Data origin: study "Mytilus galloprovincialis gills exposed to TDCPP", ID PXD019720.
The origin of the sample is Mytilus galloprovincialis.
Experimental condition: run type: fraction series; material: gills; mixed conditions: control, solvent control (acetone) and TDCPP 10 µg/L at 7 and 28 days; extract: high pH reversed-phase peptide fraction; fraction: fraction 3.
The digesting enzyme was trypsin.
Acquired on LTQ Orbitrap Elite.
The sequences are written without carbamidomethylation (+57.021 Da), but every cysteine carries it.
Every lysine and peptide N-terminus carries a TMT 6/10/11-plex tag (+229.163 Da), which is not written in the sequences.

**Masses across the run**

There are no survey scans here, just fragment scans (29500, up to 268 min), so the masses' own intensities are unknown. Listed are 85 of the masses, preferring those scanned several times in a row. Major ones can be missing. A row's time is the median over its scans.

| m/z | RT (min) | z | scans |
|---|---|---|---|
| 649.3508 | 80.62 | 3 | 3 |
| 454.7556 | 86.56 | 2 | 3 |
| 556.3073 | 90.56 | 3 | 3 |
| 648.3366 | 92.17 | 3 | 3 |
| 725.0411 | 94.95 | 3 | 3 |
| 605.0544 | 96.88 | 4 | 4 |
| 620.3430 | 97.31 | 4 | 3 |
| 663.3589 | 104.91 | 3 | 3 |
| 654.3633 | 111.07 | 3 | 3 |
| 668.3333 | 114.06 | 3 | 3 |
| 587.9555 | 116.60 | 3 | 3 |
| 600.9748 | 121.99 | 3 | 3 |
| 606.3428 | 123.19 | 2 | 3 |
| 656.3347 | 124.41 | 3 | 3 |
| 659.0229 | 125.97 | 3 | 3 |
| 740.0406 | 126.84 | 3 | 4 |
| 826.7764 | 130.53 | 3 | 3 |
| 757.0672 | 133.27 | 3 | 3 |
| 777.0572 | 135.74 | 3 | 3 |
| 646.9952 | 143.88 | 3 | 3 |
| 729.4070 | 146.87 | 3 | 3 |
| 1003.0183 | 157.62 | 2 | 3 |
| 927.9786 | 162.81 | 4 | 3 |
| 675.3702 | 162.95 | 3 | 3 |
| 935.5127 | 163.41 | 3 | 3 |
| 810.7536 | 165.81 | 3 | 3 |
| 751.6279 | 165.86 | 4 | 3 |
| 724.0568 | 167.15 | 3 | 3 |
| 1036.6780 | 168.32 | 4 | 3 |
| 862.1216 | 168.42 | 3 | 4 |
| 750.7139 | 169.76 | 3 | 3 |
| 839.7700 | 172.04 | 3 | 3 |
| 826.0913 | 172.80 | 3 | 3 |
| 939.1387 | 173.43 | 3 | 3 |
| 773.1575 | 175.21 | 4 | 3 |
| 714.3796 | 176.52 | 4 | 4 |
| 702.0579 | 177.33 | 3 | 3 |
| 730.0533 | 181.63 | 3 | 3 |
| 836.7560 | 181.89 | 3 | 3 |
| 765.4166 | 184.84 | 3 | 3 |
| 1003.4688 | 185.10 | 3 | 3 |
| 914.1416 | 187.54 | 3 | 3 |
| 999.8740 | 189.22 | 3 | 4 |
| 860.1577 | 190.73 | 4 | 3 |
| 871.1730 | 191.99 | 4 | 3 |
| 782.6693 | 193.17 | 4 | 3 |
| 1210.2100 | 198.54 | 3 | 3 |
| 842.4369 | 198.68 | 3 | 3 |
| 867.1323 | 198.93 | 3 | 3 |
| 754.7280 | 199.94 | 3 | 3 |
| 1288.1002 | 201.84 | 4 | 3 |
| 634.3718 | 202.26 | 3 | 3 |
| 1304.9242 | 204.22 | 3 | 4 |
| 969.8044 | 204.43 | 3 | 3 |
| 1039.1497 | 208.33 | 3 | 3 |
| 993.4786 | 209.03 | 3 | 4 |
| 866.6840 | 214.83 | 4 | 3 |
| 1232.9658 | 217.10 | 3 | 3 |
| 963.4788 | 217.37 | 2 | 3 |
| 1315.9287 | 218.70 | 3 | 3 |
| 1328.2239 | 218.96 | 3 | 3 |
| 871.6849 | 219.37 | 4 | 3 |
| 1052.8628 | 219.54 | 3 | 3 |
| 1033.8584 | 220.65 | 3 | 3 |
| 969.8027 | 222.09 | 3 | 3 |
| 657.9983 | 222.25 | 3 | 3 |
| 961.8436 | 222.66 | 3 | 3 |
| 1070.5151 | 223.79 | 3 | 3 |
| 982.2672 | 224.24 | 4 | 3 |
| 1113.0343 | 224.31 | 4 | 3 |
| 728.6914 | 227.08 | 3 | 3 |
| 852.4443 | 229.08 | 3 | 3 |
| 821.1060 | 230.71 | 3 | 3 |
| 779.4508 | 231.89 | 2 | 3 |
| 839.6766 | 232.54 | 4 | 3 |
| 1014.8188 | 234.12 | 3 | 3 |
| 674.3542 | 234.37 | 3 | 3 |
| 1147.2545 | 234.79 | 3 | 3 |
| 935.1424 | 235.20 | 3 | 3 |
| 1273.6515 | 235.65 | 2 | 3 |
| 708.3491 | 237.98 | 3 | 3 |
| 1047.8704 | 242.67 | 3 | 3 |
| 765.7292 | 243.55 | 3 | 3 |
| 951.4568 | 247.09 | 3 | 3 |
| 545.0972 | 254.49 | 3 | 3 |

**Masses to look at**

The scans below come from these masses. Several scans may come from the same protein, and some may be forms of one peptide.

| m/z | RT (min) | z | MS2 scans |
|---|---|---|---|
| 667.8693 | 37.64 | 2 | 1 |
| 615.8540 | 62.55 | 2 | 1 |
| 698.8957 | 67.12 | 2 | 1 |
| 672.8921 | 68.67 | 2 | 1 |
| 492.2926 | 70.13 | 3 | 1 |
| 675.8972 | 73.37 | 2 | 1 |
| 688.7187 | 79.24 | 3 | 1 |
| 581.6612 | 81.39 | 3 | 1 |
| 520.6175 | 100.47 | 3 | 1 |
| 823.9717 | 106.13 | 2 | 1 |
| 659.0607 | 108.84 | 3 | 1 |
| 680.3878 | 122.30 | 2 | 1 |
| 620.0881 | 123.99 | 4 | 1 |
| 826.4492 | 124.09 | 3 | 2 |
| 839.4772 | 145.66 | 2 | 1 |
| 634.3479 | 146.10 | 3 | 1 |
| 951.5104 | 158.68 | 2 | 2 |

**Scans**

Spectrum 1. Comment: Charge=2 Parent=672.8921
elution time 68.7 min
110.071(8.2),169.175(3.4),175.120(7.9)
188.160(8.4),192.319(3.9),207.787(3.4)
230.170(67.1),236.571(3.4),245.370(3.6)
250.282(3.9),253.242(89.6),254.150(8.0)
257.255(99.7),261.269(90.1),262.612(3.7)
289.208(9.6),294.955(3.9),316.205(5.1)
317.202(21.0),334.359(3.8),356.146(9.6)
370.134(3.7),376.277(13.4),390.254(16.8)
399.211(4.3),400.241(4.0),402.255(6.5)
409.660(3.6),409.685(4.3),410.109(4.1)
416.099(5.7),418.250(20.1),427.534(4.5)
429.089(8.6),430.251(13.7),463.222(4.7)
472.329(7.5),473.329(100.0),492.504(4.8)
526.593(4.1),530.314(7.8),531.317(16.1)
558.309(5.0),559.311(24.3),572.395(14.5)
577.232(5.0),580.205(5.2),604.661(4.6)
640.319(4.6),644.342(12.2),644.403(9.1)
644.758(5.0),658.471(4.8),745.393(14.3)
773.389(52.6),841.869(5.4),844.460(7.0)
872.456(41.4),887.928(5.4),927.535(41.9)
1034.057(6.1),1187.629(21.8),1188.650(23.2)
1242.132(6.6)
Peptide call: STPEEVPK (firm)
From: RIIa domain-containing protein (MGAL_10B092381B, A0A8B6BE54)
Peak identities:
473.329,y2
230.170,whole tag
773.389,b5
927.535,y6
872.456,b6
317.202,b1
418.250,b2
390.254,a2
572.395,y3
745.393,a5
376.277,y1
644.342,b4
356.146,int. PEE
289.208,a1
844.460,a6
400.241,b2-H2O

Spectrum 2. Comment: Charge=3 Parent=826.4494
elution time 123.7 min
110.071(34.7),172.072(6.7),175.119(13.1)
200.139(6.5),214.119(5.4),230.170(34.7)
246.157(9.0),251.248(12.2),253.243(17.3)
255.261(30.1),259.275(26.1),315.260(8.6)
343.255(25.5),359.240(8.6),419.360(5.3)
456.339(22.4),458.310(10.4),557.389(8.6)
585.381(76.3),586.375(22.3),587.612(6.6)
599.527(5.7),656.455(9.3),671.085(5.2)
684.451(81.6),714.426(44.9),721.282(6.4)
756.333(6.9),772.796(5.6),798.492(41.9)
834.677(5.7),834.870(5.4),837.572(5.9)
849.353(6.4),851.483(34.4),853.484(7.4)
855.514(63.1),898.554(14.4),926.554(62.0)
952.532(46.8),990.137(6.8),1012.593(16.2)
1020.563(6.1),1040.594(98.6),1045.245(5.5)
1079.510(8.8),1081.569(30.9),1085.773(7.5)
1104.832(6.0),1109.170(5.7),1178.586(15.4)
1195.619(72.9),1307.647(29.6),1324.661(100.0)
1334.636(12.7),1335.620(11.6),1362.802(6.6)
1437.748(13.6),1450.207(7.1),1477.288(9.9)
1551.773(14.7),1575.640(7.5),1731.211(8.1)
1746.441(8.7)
Peptide call: ILEVNGANIENETHQQVIAR (firm)
From: Na(+)/H(+) exchange regulatory cofactor NHE-RF1 (MGAL_10B090183, A0A8B6EU84)
Peak identities:
1324.661,y11
1040.594,b8
684.451,b4
585.381,b3
1195.619,y10
855.514,b6
926.554,b7
952.532,y8
714.426,y6
798.492,b5
110.071,Imm-H
230.170,whole tag
851.483,y7
1081.569,y9
343.255,b1
456.339,b2
1012.593,a8
1178.586,y10-NH3
898.554,a7
1437.748,y12
175.119,y1
458.310,y4
656.455,a4
246.157,y2
359.240,y3
557.389,a3
315.260,a1
172.072,int. NG
214.119,int. VN

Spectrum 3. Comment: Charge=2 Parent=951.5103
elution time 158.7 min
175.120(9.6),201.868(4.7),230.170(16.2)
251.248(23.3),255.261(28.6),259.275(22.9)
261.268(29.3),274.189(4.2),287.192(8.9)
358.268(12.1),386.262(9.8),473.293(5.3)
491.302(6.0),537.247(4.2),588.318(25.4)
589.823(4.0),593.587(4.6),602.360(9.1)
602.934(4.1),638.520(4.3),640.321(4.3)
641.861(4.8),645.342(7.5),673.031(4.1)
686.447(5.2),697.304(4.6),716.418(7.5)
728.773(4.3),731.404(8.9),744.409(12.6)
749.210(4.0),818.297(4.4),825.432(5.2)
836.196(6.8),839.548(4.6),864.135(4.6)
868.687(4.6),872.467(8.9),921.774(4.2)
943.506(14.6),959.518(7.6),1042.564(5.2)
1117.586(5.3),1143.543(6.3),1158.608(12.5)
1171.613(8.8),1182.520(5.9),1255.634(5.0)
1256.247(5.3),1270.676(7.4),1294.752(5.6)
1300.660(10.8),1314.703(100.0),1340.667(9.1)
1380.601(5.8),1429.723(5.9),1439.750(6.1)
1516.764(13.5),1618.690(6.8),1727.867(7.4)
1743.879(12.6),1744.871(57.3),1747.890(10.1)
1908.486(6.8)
Peptide call: GVSN(deam)GVQAVEEITNVR (firm)
From: Na(+)/H(+) exchange regulatory cofactor NHE-RF1 (MGAL_10B090183, A0A8B6EU84)
Peak identities:
1314.703,y12
588.318,b4
230.170,whole tag
943.506,b8
1516.764,y14
744.409,b6
1158.608,y10
358.268,a2
1300.660,b11
386.262,b2
175.120,y1
602.360,y5
287.192,b1
731.404,y6
872.467,b7
1171.613,b10
959.518,y8
716.418,a6
645.342,b5
1429.723,y13
473.293,b3
1042.564,b9
274.189,y2

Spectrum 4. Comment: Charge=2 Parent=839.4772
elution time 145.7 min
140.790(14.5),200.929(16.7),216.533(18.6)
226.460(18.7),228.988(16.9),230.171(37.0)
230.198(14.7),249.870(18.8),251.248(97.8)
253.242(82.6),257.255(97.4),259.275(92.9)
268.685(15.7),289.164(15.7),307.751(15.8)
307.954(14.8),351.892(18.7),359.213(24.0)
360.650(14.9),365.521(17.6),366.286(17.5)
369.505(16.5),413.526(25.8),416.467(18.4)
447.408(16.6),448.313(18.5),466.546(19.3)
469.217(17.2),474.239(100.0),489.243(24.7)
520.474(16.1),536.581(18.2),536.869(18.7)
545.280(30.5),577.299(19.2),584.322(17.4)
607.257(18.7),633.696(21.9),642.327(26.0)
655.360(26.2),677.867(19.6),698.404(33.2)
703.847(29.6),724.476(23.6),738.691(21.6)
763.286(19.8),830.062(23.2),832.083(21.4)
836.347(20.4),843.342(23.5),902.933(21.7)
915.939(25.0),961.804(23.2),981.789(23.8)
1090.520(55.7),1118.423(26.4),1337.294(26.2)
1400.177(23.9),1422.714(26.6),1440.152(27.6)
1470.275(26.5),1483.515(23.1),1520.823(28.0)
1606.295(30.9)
Peptide call: EDAPVFSDVIK (good)
From: Protocadherin Fat 4 (MGAL_10B040811, A0A8B6CNR6)
Peak identities:
474.239,b2
1090.520,b8
230.171,whole tag
545.280,b3
642.327,b4
359.213,b1

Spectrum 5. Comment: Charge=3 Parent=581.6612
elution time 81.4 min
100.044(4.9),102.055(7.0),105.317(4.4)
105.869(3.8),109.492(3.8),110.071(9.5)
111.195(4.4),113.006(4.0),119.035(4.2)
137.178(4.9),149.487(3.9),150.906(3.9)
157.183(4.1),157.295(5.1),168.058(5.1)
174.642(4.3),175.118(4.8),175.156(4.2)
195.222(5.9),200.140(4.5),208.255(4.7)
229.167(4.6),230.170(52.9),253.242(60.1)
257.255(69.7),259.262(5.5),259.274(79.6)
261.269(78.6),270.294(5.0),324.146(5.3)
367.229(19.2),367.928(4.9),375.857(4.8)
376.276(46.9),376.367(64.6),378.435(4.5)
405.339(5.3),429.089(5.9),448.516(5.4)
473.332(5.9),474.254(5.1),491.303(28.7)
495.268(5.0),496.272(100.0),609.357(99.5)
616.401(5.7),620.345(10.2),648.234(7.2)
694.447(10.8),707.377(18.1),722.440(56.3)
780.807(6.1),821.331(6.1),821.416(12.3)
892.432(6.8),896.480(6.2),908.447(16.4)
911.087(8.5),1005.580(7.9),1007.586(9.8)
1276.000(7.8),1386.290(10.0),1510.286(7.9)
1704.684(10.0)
Peptide call: HELILSNSEDK (firm)
From: Coatomer subunit alpha (MGAL_10B085042, A0A8B6EAM9)
Peak identities:
496.272,b2
609.357,b3
722.440,b4
230.170,whole tag
376.276,y1
491.303,y2
367.229,b1
707.377,y4
908.447,y6
821.416,y5
694.447,a4
620.345,y3
110.071,Imm-H
102.055,Imm-E

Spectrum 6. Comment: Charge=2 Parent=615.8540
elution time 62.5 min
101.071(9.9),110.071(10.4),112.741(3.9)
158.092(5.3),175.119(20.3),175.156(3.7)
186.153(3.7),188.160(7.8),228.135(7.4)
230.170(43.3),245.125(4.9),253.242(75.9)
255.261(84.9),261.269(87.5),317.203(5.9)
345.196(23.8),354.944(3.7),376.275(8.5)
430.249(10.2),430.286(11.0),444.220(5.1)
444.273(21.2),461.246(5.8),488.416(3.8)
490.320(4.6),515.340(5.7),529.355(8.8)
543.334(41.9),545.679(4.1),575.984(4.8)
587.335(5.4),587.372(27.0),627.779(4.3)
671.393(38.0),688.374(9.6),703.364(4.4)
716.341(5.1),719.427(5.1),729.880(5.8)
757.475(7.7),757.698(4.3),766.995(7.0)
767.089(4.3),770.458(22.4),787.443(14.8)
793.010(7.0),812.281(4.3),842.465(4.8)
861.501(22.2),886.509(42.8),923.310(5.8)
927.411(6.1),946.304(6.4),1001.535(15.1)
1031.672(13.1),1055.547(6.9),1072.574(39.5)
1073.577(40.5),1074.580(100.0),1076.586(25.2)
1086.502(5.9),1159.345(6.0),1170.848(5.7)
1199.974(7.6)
Peptide call: DVVQVQASR (firm)
From: Protocadherin Fat 4 (MGAL_10B040811, A0A8B6CNR6)
Peak identities:
230.170,whole tag
886.509,y8
543.334,b3
671.393,b4
345.196,b1
770.458,b5
175.119,y1
787.443,y7
101.071,Imm-Q
688.374,y6
317.203,a1
461.246,y4
515.340,a3
158.092,y1-NH3
444.220,y4-NH3
245.125,y2-NH3

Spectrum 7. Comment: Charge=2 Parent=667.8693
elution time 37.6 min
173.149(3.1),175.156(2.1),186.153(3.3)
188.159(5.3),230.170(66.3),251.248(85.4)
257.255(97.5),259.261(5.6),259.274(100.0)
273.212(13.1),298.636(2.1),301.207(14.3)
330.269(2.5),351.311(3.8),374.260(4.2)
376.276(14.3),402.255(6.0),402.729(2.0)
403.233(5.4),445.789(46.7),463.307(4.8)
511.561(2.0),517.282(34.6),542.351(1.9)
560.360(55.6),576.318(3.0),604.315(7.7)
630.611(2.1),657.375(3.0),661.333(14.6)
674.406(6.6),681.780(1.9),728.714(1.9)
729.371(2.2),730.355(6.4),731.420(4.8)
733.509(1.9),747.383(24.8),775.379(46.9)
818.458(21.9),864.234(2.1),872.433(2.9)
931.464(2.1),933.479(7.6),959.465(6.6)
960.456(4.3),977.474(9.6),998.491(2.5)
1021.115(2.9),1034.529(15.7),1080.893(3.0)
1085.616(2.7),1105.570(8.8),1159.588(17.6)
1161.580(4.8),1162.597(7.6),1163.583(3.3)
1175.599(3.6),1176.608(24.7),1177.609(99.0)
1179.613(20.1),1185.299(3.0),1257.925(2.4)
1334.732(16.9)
Peptide call: ATDSGNPSK (firm)
From: Protocadherin Fat 4 (MGAL_10B040811, A0A8B6CNR6)
Peak identities:
230.170,whole tag
560.360,y3
775.379,b6
517.282,b3
747.383,a6
818.458,y6
1334.732,precursor
1034.529,y8
661.333,b5
301.207,b1
376.276,y1
273.212,a1
604.315,b4
933.479,y7
674.406,y4
959.465,b8
402.255,b2
731.420,y5
463.307,y2
374.260,a2
576.318,a4
657.375,y4-NH3
872.433,b7
931.464,a8
542.351,y3-H2O

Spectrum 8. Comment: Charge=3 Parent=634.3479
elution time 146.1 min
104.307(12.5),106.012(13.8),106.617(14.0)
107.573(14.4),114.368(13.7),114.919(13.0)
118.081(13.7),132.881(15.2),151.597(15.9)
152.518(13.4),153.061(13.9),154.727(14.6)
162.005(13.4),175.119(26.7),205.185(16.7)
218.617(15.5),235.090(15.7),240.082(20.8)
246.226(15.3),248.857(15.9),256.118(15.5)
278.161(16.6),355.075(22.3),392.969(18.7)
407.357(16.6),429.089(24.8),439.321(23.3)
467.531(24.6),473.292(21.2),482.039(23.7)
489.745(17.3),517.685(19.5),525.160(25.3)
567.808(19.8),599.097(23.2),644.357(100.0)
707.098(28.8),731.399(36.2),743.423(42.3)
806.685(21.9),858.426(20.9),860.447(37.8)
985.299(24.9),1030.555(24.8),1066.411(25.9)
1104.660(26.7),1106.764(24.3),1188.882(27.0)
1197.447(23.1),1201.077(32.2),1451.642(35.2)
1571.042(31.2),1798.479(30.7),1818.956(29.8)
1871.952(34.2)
Compared with scan 3, this peptide measures about 0.98 Da lighter. Shared peaks include scan 3's b3, y1 and y6. Moved by the same mass: scan 3's b5 to 644.357, b6 to 743.423.
Peptide call: GVSNGVQAVEEITNVR (good)
From: Na(+)/H(+) exchange regulatory cofactor NHE-RF1 (MGAL_10B090183, A0A8B6EU84)
Peak identities:
644.357,b5
743.423,b6
860.447,y7
731.399,y6
175.119,y1
1030.555,y9
473.292,b3

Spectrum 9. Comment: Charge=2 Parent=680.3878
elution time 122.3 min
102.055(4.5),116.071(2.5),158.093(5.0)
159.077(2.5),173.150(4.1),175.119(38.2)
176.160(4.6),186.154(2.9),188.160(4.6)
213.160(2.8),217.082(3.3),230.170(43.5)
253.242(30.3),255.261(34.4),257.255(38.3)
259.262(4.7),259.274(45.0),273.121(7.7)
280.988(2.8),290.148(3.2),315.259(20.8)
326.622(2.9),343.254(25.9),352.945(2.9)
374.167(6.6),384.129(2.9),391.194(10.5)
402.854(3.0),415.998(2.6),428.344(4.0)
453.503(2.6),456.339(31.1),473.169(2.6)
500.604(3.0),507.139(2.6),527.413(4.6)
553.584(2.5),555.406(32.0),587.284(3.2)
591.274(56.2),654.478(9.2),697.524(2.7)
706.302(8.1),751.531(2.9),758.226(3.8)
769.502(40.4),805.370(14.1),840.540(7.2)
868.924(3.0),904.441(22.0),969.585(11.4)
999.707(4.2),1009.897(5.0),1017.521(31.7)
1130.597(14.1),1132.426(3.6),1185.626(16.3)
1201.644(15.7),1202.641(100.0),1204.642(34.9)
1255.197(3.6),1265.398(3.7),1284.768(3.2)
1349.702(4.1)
Peptide call: LLVVDAETDR (firm)
From: Na(+)/H(+) exchange regulatory cofactor NHE-RF1 (MGAL_10B090183, A0A8B6EU84)
Peak identities:
591.274,y5
230.170,whole tag
769.502,b5
175.119,y1
555.406,b3
1017.521,y9
456.339,b2
343.254,b1
904.441,y8
315.259,a1
805.370,y7
969.585,b7
391.194,y3
654.478,b4
706.302,y6
273.121,y2-NH3
840.540,b6
374.167,y3-NH3
158.093,y1-NH3
527.413,a3
102.055,Imm-E
428.344,a2
217.082,int. TD
290.148,y2
213.160,int. LV

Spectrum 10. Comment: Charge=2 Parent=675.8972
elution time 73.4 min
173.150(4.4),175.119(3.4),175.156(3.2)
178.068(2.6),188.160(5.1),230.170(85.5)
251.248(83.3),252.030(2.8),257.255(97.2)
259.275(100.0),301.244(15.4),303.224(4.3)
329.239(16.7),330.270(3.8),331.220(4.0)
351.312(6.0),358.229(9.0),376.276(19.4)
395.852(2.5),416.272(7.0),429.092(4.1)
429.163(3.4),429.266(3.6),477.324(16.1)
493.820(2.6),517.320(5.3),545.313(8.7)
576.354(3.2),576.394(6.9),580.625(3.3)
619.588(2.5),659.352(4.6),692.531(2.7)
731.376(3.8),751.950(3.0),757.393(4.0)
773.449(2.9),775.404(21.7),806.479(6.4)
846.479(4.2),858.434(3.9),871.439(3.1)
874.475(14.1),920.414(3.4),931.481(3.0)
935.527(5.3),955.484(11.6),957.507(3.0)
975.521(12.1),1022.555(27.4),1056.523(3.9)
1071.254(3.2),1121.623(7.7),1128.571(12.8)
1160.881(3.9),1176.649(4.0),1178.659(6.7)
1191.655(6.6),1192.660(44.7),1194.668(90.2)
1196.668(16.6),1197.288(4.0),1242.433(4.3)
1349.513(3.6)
Peptide call: VSEETVTK (fair)
From: Diaphanous 2 (MGAL_10B076882, A0A8B6H362), if the peptide is right
Peak identities:
230.170,whole tag
1022.555,y7
775.404,b5
376.276,y1
329.239,b1
477.324,y2
301.244,a1
874.475,b6
975.521,b7
545.313,b3
416.272,b2
576.394,y3
806.479,y5
935.527,y6
517.320,a3
846.479,a6
757.393,b5-H2O
957.507,b7-H2O

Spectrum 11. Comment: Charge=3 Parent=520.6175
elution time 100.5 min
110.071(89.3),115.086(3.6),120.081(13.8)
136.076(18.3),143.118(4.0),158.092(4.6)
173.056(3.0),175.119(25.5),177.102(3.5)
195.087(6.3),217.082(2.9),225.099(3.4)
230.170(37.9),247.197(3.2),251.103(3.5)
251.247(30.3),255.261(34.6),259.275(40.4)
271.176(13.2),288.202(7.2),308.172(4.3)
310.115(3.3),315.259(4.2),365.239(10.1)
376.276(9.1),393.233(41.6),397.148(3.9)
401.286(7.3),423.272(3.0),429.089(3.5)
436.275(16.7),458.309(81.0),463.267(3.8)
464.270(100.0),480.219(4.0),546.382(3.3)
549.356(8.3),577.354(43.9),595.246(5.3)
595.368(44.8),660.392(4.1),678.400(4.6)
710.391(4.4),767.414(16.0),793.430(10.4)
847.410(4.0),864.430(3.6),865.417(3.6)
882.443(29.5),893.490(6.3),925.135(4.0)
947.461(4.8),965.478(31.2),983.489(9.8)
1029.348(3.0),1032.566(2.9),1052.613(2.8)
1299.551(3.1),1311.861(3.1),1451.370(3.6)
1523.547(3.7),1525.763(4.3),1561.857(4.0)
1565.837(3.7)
Peptide call: YALTN(deam)GDHGIIR (firm)
From: Coatomer subunit alpha (MGAL_10B085042, A0A8B6EAM9)
Peak identities:
464.270,b2
110.071,Imm-H
458.309,y4
595.368,y5
577.354,b3
393.233,b1
230.170,whole tag
965.478,b7
882.443,y8
175.119,y1
136.076,Imm-Y
436.275,a2
767.414,y7
271.176,y2-NH3
793.430,b5
365.239,a1
983.489,y9
549.356,a3
401.286,y3
288.202,y2
195.087,int. HG
947.461,b7-H2O
678.400,b4
158.092,y1-NH3
710.391,y6
308.172,int. HGI
660.392,b4-H2O
864.430,y8-H2O
865.417,y8-NH3
310.115,int. GDH
173.056,int. N(deam)G
217.082,int. TN(deam)

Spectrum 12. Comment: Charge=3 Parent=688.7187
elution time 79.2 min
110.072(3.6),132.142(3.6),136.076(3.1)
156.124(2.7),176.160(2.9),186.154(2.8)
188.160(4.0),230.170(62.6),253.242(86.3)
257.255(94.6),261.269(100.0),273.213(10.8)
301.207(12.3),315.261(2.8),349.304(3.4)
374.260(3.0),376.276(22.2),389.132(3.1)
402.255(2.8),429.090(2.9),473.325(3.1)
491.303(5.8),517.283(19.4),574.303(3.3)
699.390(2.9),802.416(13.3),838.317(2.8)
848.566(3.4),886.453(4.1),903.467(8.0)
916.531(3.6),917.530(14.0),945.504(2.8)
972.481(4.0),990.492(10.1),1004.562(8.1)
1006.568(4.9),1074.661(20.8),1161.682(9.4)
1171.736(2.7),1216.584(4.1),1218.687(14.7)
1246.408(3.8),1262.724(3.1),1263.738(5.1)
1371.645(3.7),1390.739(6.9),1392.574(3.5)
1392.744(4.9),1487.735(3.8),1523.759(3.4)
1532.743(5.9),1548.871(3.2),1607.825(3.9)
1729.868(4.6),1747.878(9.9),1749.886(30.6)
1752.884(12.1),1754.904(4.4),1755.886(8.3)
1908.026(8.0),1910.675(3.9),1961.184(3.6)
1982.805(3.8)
Peptide call: ATDGDLTSPEKDK (firm)
From: Protocadherin Fat 4 (MGAL_10B040811, A0A8B6CNR6)
Peak identities:
230.170,whole tag
376.276,y1
1074.661,y5
517.283,b3
802.416,b6
301.207,b1
273.213,a1
990.492,b8
1161.682,y6
903.467,b7
491.303,y2
1216.584,b10
972.481,b8-H2O
848.566,y3
574.303,b4
389.132,int. TDGD
1262.724,y7
374.260,a2
699.390,int. PEKD
402.255,b2

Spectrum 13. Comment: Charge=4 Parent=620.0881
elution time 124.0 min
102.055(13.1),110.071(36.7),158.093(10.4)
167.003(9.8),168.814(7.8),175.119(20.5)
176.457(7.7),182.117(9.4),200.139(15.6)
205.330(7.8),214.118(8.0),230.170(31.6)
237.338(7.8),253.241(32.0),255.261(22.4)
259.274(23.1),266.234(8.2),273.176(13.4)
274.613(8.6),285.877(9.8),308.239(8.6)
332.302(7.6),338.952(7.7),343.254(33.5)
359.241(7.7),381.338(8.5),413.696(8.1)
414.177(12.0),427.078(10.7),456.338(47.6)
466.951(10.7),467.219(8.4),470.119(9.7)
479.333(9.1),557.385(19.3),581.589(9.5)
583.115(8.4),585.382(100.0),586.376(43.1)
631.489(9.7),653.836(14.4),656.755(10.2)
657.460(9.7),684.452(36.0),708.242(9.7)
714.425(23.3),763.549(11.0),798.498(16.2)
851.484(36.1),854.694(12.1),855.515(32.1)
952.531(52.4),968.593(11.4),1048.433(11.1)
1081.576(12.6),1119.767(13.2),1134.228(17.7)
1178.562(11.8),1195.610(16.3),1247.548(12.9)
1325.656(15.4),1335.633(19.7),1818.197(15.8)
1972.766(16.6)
The same neutral mass as scan 2, at another charge and at about the same time. The peaks in common include that scan's b6, y1, y3, y6, y7, y8, y9 and y10.
Peptide call: ILEVNGANIENETHQQVIAR (firm)
From: Na(+)/H(+) exchange regulatory cofactor NHE-RF1 (MGAL_10B090183, A0A8B6EU84)
Peak identities:
585.382,b3
952.531,y8
456.338,b2
110.071,Imm-H
851.484,y7
684.452,b4
343.254,b1
855.515,b6
230.170,whole tag
714.425,y6
175.119,y1
557.385,a3
1195.610,y10
798.498,b5
653.836,y11-H2O^2+
102.055,Imm-E
1081.576,y9
158.093,y1-NH3
214.118,int. VN
359.241,y3

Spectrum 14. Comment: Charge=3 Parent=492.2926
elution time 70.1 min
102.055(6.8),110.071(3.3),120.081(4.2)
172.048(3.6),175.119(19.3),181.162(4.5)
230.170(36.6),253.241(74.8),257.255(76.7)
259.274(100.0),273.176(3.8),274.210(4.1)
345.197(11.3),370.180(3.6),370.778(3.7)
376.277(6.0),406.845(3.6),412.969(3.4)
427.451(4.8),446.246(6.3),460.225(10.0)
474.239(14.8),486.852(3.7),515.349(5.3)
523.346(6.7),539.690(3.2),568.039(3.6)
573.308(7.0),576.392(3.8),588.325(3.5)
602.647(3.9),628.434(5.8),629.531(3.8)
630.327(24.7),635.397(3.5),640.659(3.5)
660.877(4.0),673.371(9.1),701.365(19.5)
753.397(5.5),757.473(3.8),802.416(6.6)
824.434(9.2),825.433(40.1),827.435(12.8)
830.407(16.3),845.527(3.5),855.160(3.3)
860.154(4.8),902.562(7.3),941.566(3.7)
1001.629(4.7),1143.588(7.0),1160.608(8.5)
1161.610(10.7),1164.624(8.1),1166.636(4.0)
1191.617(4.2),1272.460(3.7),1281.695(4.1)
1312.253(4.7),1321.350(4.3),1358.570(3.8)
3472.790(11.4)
Peptide call: DEVGAELKR (firm)
From: Xaa-Pro aminopeptidase (MGAL_10B073646, A0A8B6FBV0)
Peak identities:
230.170,whole tag
630.327,b4
701.365,b5
175.119,y1
830.407,b6
474.239,b2
345.197,b1
673.371,a5
902.562,y6
573.308,b3
102.055,Imm-E
802.416,a6
446.246,a2
628.434,y3-NH3
515.349,y2-NH3
1001.629,y7
757.473,y4-NH3

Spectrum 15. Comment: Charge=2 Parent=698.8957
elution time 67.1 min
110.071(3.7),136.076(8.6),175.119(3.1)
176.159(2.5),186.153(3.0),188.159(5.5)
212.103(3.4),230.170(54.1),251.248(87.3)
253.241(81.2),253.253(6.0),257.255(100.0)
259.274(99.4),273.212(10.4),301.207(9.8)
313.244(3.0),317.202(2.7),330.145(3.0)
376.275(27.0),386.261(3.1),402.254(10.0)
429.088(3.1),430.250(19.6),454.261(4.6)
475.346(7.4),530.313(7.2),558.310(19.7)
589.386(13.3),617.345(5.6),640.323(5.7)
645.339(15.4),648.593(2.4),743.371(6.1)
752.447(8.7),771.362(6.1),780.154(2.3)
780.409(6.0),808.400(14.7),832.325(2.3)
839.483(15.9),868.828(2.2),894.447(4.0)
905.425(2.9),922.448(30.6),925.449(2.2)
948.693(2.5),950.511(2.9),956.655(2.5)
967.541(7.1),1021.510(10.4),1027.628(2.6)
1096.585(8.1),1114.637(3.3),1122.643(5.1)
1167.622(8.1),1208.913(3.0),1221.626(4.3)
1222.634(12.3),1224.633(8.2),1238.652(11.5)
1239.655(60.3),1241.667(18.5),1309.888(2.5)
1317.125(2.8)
Peptide call: AEQSYNVK (firm)
From: Protocadherin Fat 4 (MGAL_10B040811, A0A8B6CNR6)
Peak identities:
230.170,whole tag
922.448,b6
376.275,y1
558.310,b3
430.250,b2
839.483,y5
645.339,b4
808.400,b5
589.386,y3
1021.510,b7
273.212,a1
402.254,a2
301.207,b1
752.447,y4
136.076,Imm-Y
1096.585,y7
475.346,y2
530.313,a3
967.541,y6
780.409,a5
617.345,a4
894.447,a6
905.425,b6-NH3
950.511,y6-NH3

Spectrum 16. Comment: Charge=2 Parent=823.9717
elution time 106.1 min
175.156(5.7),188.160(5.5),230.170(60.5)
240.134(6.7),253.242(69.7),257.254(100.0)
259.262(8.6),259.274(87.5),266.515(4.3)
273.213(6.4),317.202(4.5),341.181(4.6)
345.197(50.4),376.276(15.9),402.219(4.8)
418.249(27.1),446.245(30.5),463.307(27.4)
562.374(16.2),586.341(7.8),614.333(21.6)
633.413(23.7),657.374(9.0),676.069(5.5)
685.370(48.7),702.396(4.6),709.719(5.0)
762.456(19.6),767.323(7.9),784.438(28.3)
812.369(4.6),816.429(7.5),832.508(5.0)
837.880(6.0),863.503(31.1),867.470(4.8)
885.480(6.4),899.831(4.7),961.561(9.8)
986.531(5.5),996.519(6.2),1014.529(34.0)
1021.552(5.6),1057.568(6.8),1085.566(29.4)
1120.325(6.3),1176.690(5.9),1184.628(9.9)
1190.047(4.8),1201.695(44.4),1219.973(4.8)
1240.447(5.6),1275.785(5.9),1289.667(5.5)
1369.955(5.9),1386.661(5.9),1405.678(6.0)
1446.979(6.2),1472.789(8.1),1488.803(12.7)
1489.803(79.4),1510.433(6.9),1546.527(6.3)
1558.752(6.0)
Peptide call: DTPAAVTEAVSK (firm)
From: RIIa domain-containing protein (MGAL_10B092381B, A0A8B6BE54)
Peak identities:
230.170,whole tag
345.197,b1
685.370,b5
1201.695,y10
1014.529,b8
863.503,y6
446.245,b2
1085.566,b9
784.438,b6
463.307,y2
418.249,a2
633.413,y4
614.333,b4
762.456,y5
562.374,y3
376.276,y1
1184.628,b10
657.374,a5
586.341,a4
1057.568,a9
240.134,int. PAA
885.480,b7
996.519,b8-H2O
986.531,a8
867.470,b7-H2O
341.181,int. TPAA
317.202,a1

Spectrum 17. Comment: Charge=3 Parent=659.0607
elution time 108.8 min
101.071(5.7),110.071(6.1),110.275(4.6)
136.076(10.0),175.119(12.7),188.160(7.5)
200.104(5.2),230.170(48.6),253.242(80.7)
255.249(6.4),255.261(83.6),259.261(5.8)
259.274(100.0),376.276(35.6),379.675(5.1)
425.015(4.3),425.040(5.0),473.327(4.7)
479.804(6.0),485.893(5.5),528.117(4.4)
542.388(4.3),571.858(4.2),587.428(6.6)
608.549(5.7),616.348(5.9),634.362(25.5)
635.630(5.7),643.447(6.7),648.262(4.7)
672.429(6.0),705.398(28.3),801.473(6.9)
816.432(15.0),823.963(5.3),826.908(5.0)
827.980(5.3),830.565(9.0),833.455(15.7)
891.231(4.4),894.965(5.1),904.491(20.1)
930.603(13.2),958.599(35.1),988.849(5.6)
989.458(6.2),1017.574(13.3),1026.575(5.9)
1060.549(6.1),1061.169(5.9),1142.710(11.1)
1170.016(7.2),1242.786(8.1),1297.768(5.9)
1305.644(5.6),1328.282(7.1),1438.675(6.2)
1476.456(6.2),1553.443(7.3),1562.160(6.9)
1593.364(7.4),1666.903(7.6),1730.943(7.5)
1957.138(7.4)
Peptide call: KLEEIAQAEEK (firm)
From: DUF4200 domain-containing protein (MGAL_10B056107, A0A8B6DXH9)
Peak identities:
230.170,whole tag
376.276,y1
958.599,b4
705.398,y4
634.362,y3
904.491,y6
833.455,y5
816.432,y5-NH3
1017.574,y7
930.603,a4
1142.710,b6
587.428,b1
479.804,b4^2+
616.348,y3-H2O
101.071,Imm-Q
571.858,b6^2+

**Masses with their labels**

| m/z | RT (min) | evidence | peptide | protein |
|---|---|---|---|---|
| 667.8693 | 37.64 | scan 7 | ATDSGNPSK | Protocadherin Fat 4 (A0A8B6CNR6) |
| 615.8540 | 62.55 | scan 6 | DVVQVQASR | Protocadherin Fat 4 (A0A8B6CNR6) |
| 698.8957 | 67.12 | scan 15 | AEQSYNVK | Protocadherin Fat 4 (A0A8B6CNR6) |
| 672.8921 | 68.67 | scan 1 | STPEEVPK | RIIa domain-containing protein (A0A8B6BE54) |
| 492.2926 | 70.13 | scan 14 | DEVGAELKR | Xaa-Pro aminopeptidase (A0A8B6FBV0) |
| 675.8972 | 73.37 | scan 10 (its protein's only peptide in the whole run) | VSEETVTK (uncertain) | Diaphanous 2 (A0A8B6H362), if the peptide is right (rests on one peptide) |
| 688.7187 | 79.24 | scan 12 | ATDGDLTSPEKDK | Protocadherin Fat 4 (A0A8B6CNR6) |
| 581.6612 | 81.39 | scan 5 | HELILSNSEDK | Coatomer subunit alpha (A0A8B6EAM9) |
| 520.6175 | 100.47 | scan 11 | YALTN(deam)GDHGIIR | Coatomer subunit alpha (A0A8B6EAM9) |
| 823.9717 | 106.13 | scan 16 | DTPAAVTEAVSK | RIIa domain-containing protein (A0A8B6BE54) |
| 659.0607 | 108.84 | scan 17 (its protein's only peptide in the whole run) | KLEEIAQAEEK | DUF4200 domain-containing protein (A0A8B6DXH9) (rests on one peptide) |
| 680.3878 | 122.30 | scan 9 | LLVVDAETDR | Na(+)/H(+) exchange regulatory cofactor NHE-RF1 (A0A8B6EU84) |
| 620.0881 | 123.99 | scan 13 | ILEVNGANIENETHQQVIAR | Na(+)/H(+) exchange regulatory cofactor NHE-RF1 (A0A8B6EU84) |
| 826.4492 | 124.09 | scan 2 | ILEVNGANIENETHQQVIAR | Na(+)/H(+) exchange regulatory cofactor NHE-RF1 (A0A8B6EU84) |
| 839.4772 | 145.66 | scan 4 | EDAPVFSDVIK | Protocadherin Fat 4 (A0A8B6CNR6) |
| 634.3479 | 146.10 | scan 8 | GVSNGVQAVEEITNVR | Na(+)/H(+) exchange regulatory cofactor NHE-RF1 (A0A8B6EU84) |
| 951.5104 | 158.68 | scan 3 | GVSN(deam)GVQAVEEITNVR | Na(+)/H(+) exchange regulatory cofactor NHE-RF1 (A0A8B6EU84) |

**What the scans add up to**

- Scans 1 and 16: 2 peptides of RIIa domain-containing protein (MGAL_10B092381B, A0A8B6BE54). These scans cover residues 172-183 and 216-223 of its 877 residues.
- Scans 2, 3, 8, 9 and 13: 3 peptides of Na(+)/H(+) exchange regulatory cofactor NHE-RF1 (MGAL_10B090183, A0A8B6EU84). These scans cover residues 88-97, 244-263 and 307-322 of its 531 residues.
- Scans 4, 6, 7, 12 and 15: 5 peptides of Protocadherin Fat 4 (MGAL_10B040811, A0A8B6CNR6). These scans cover residues 192-202, 794-801, 1516-1524, 1766-1774 and 2297-2309 of its 3440 residues.
- Scans 5 and 11: 2 peptides of Coatomer subunit alpha (MGAL_10B085042, A0A8B6EAM9). These scans cover residues 263-273 and 553-564 of its 1225 residues.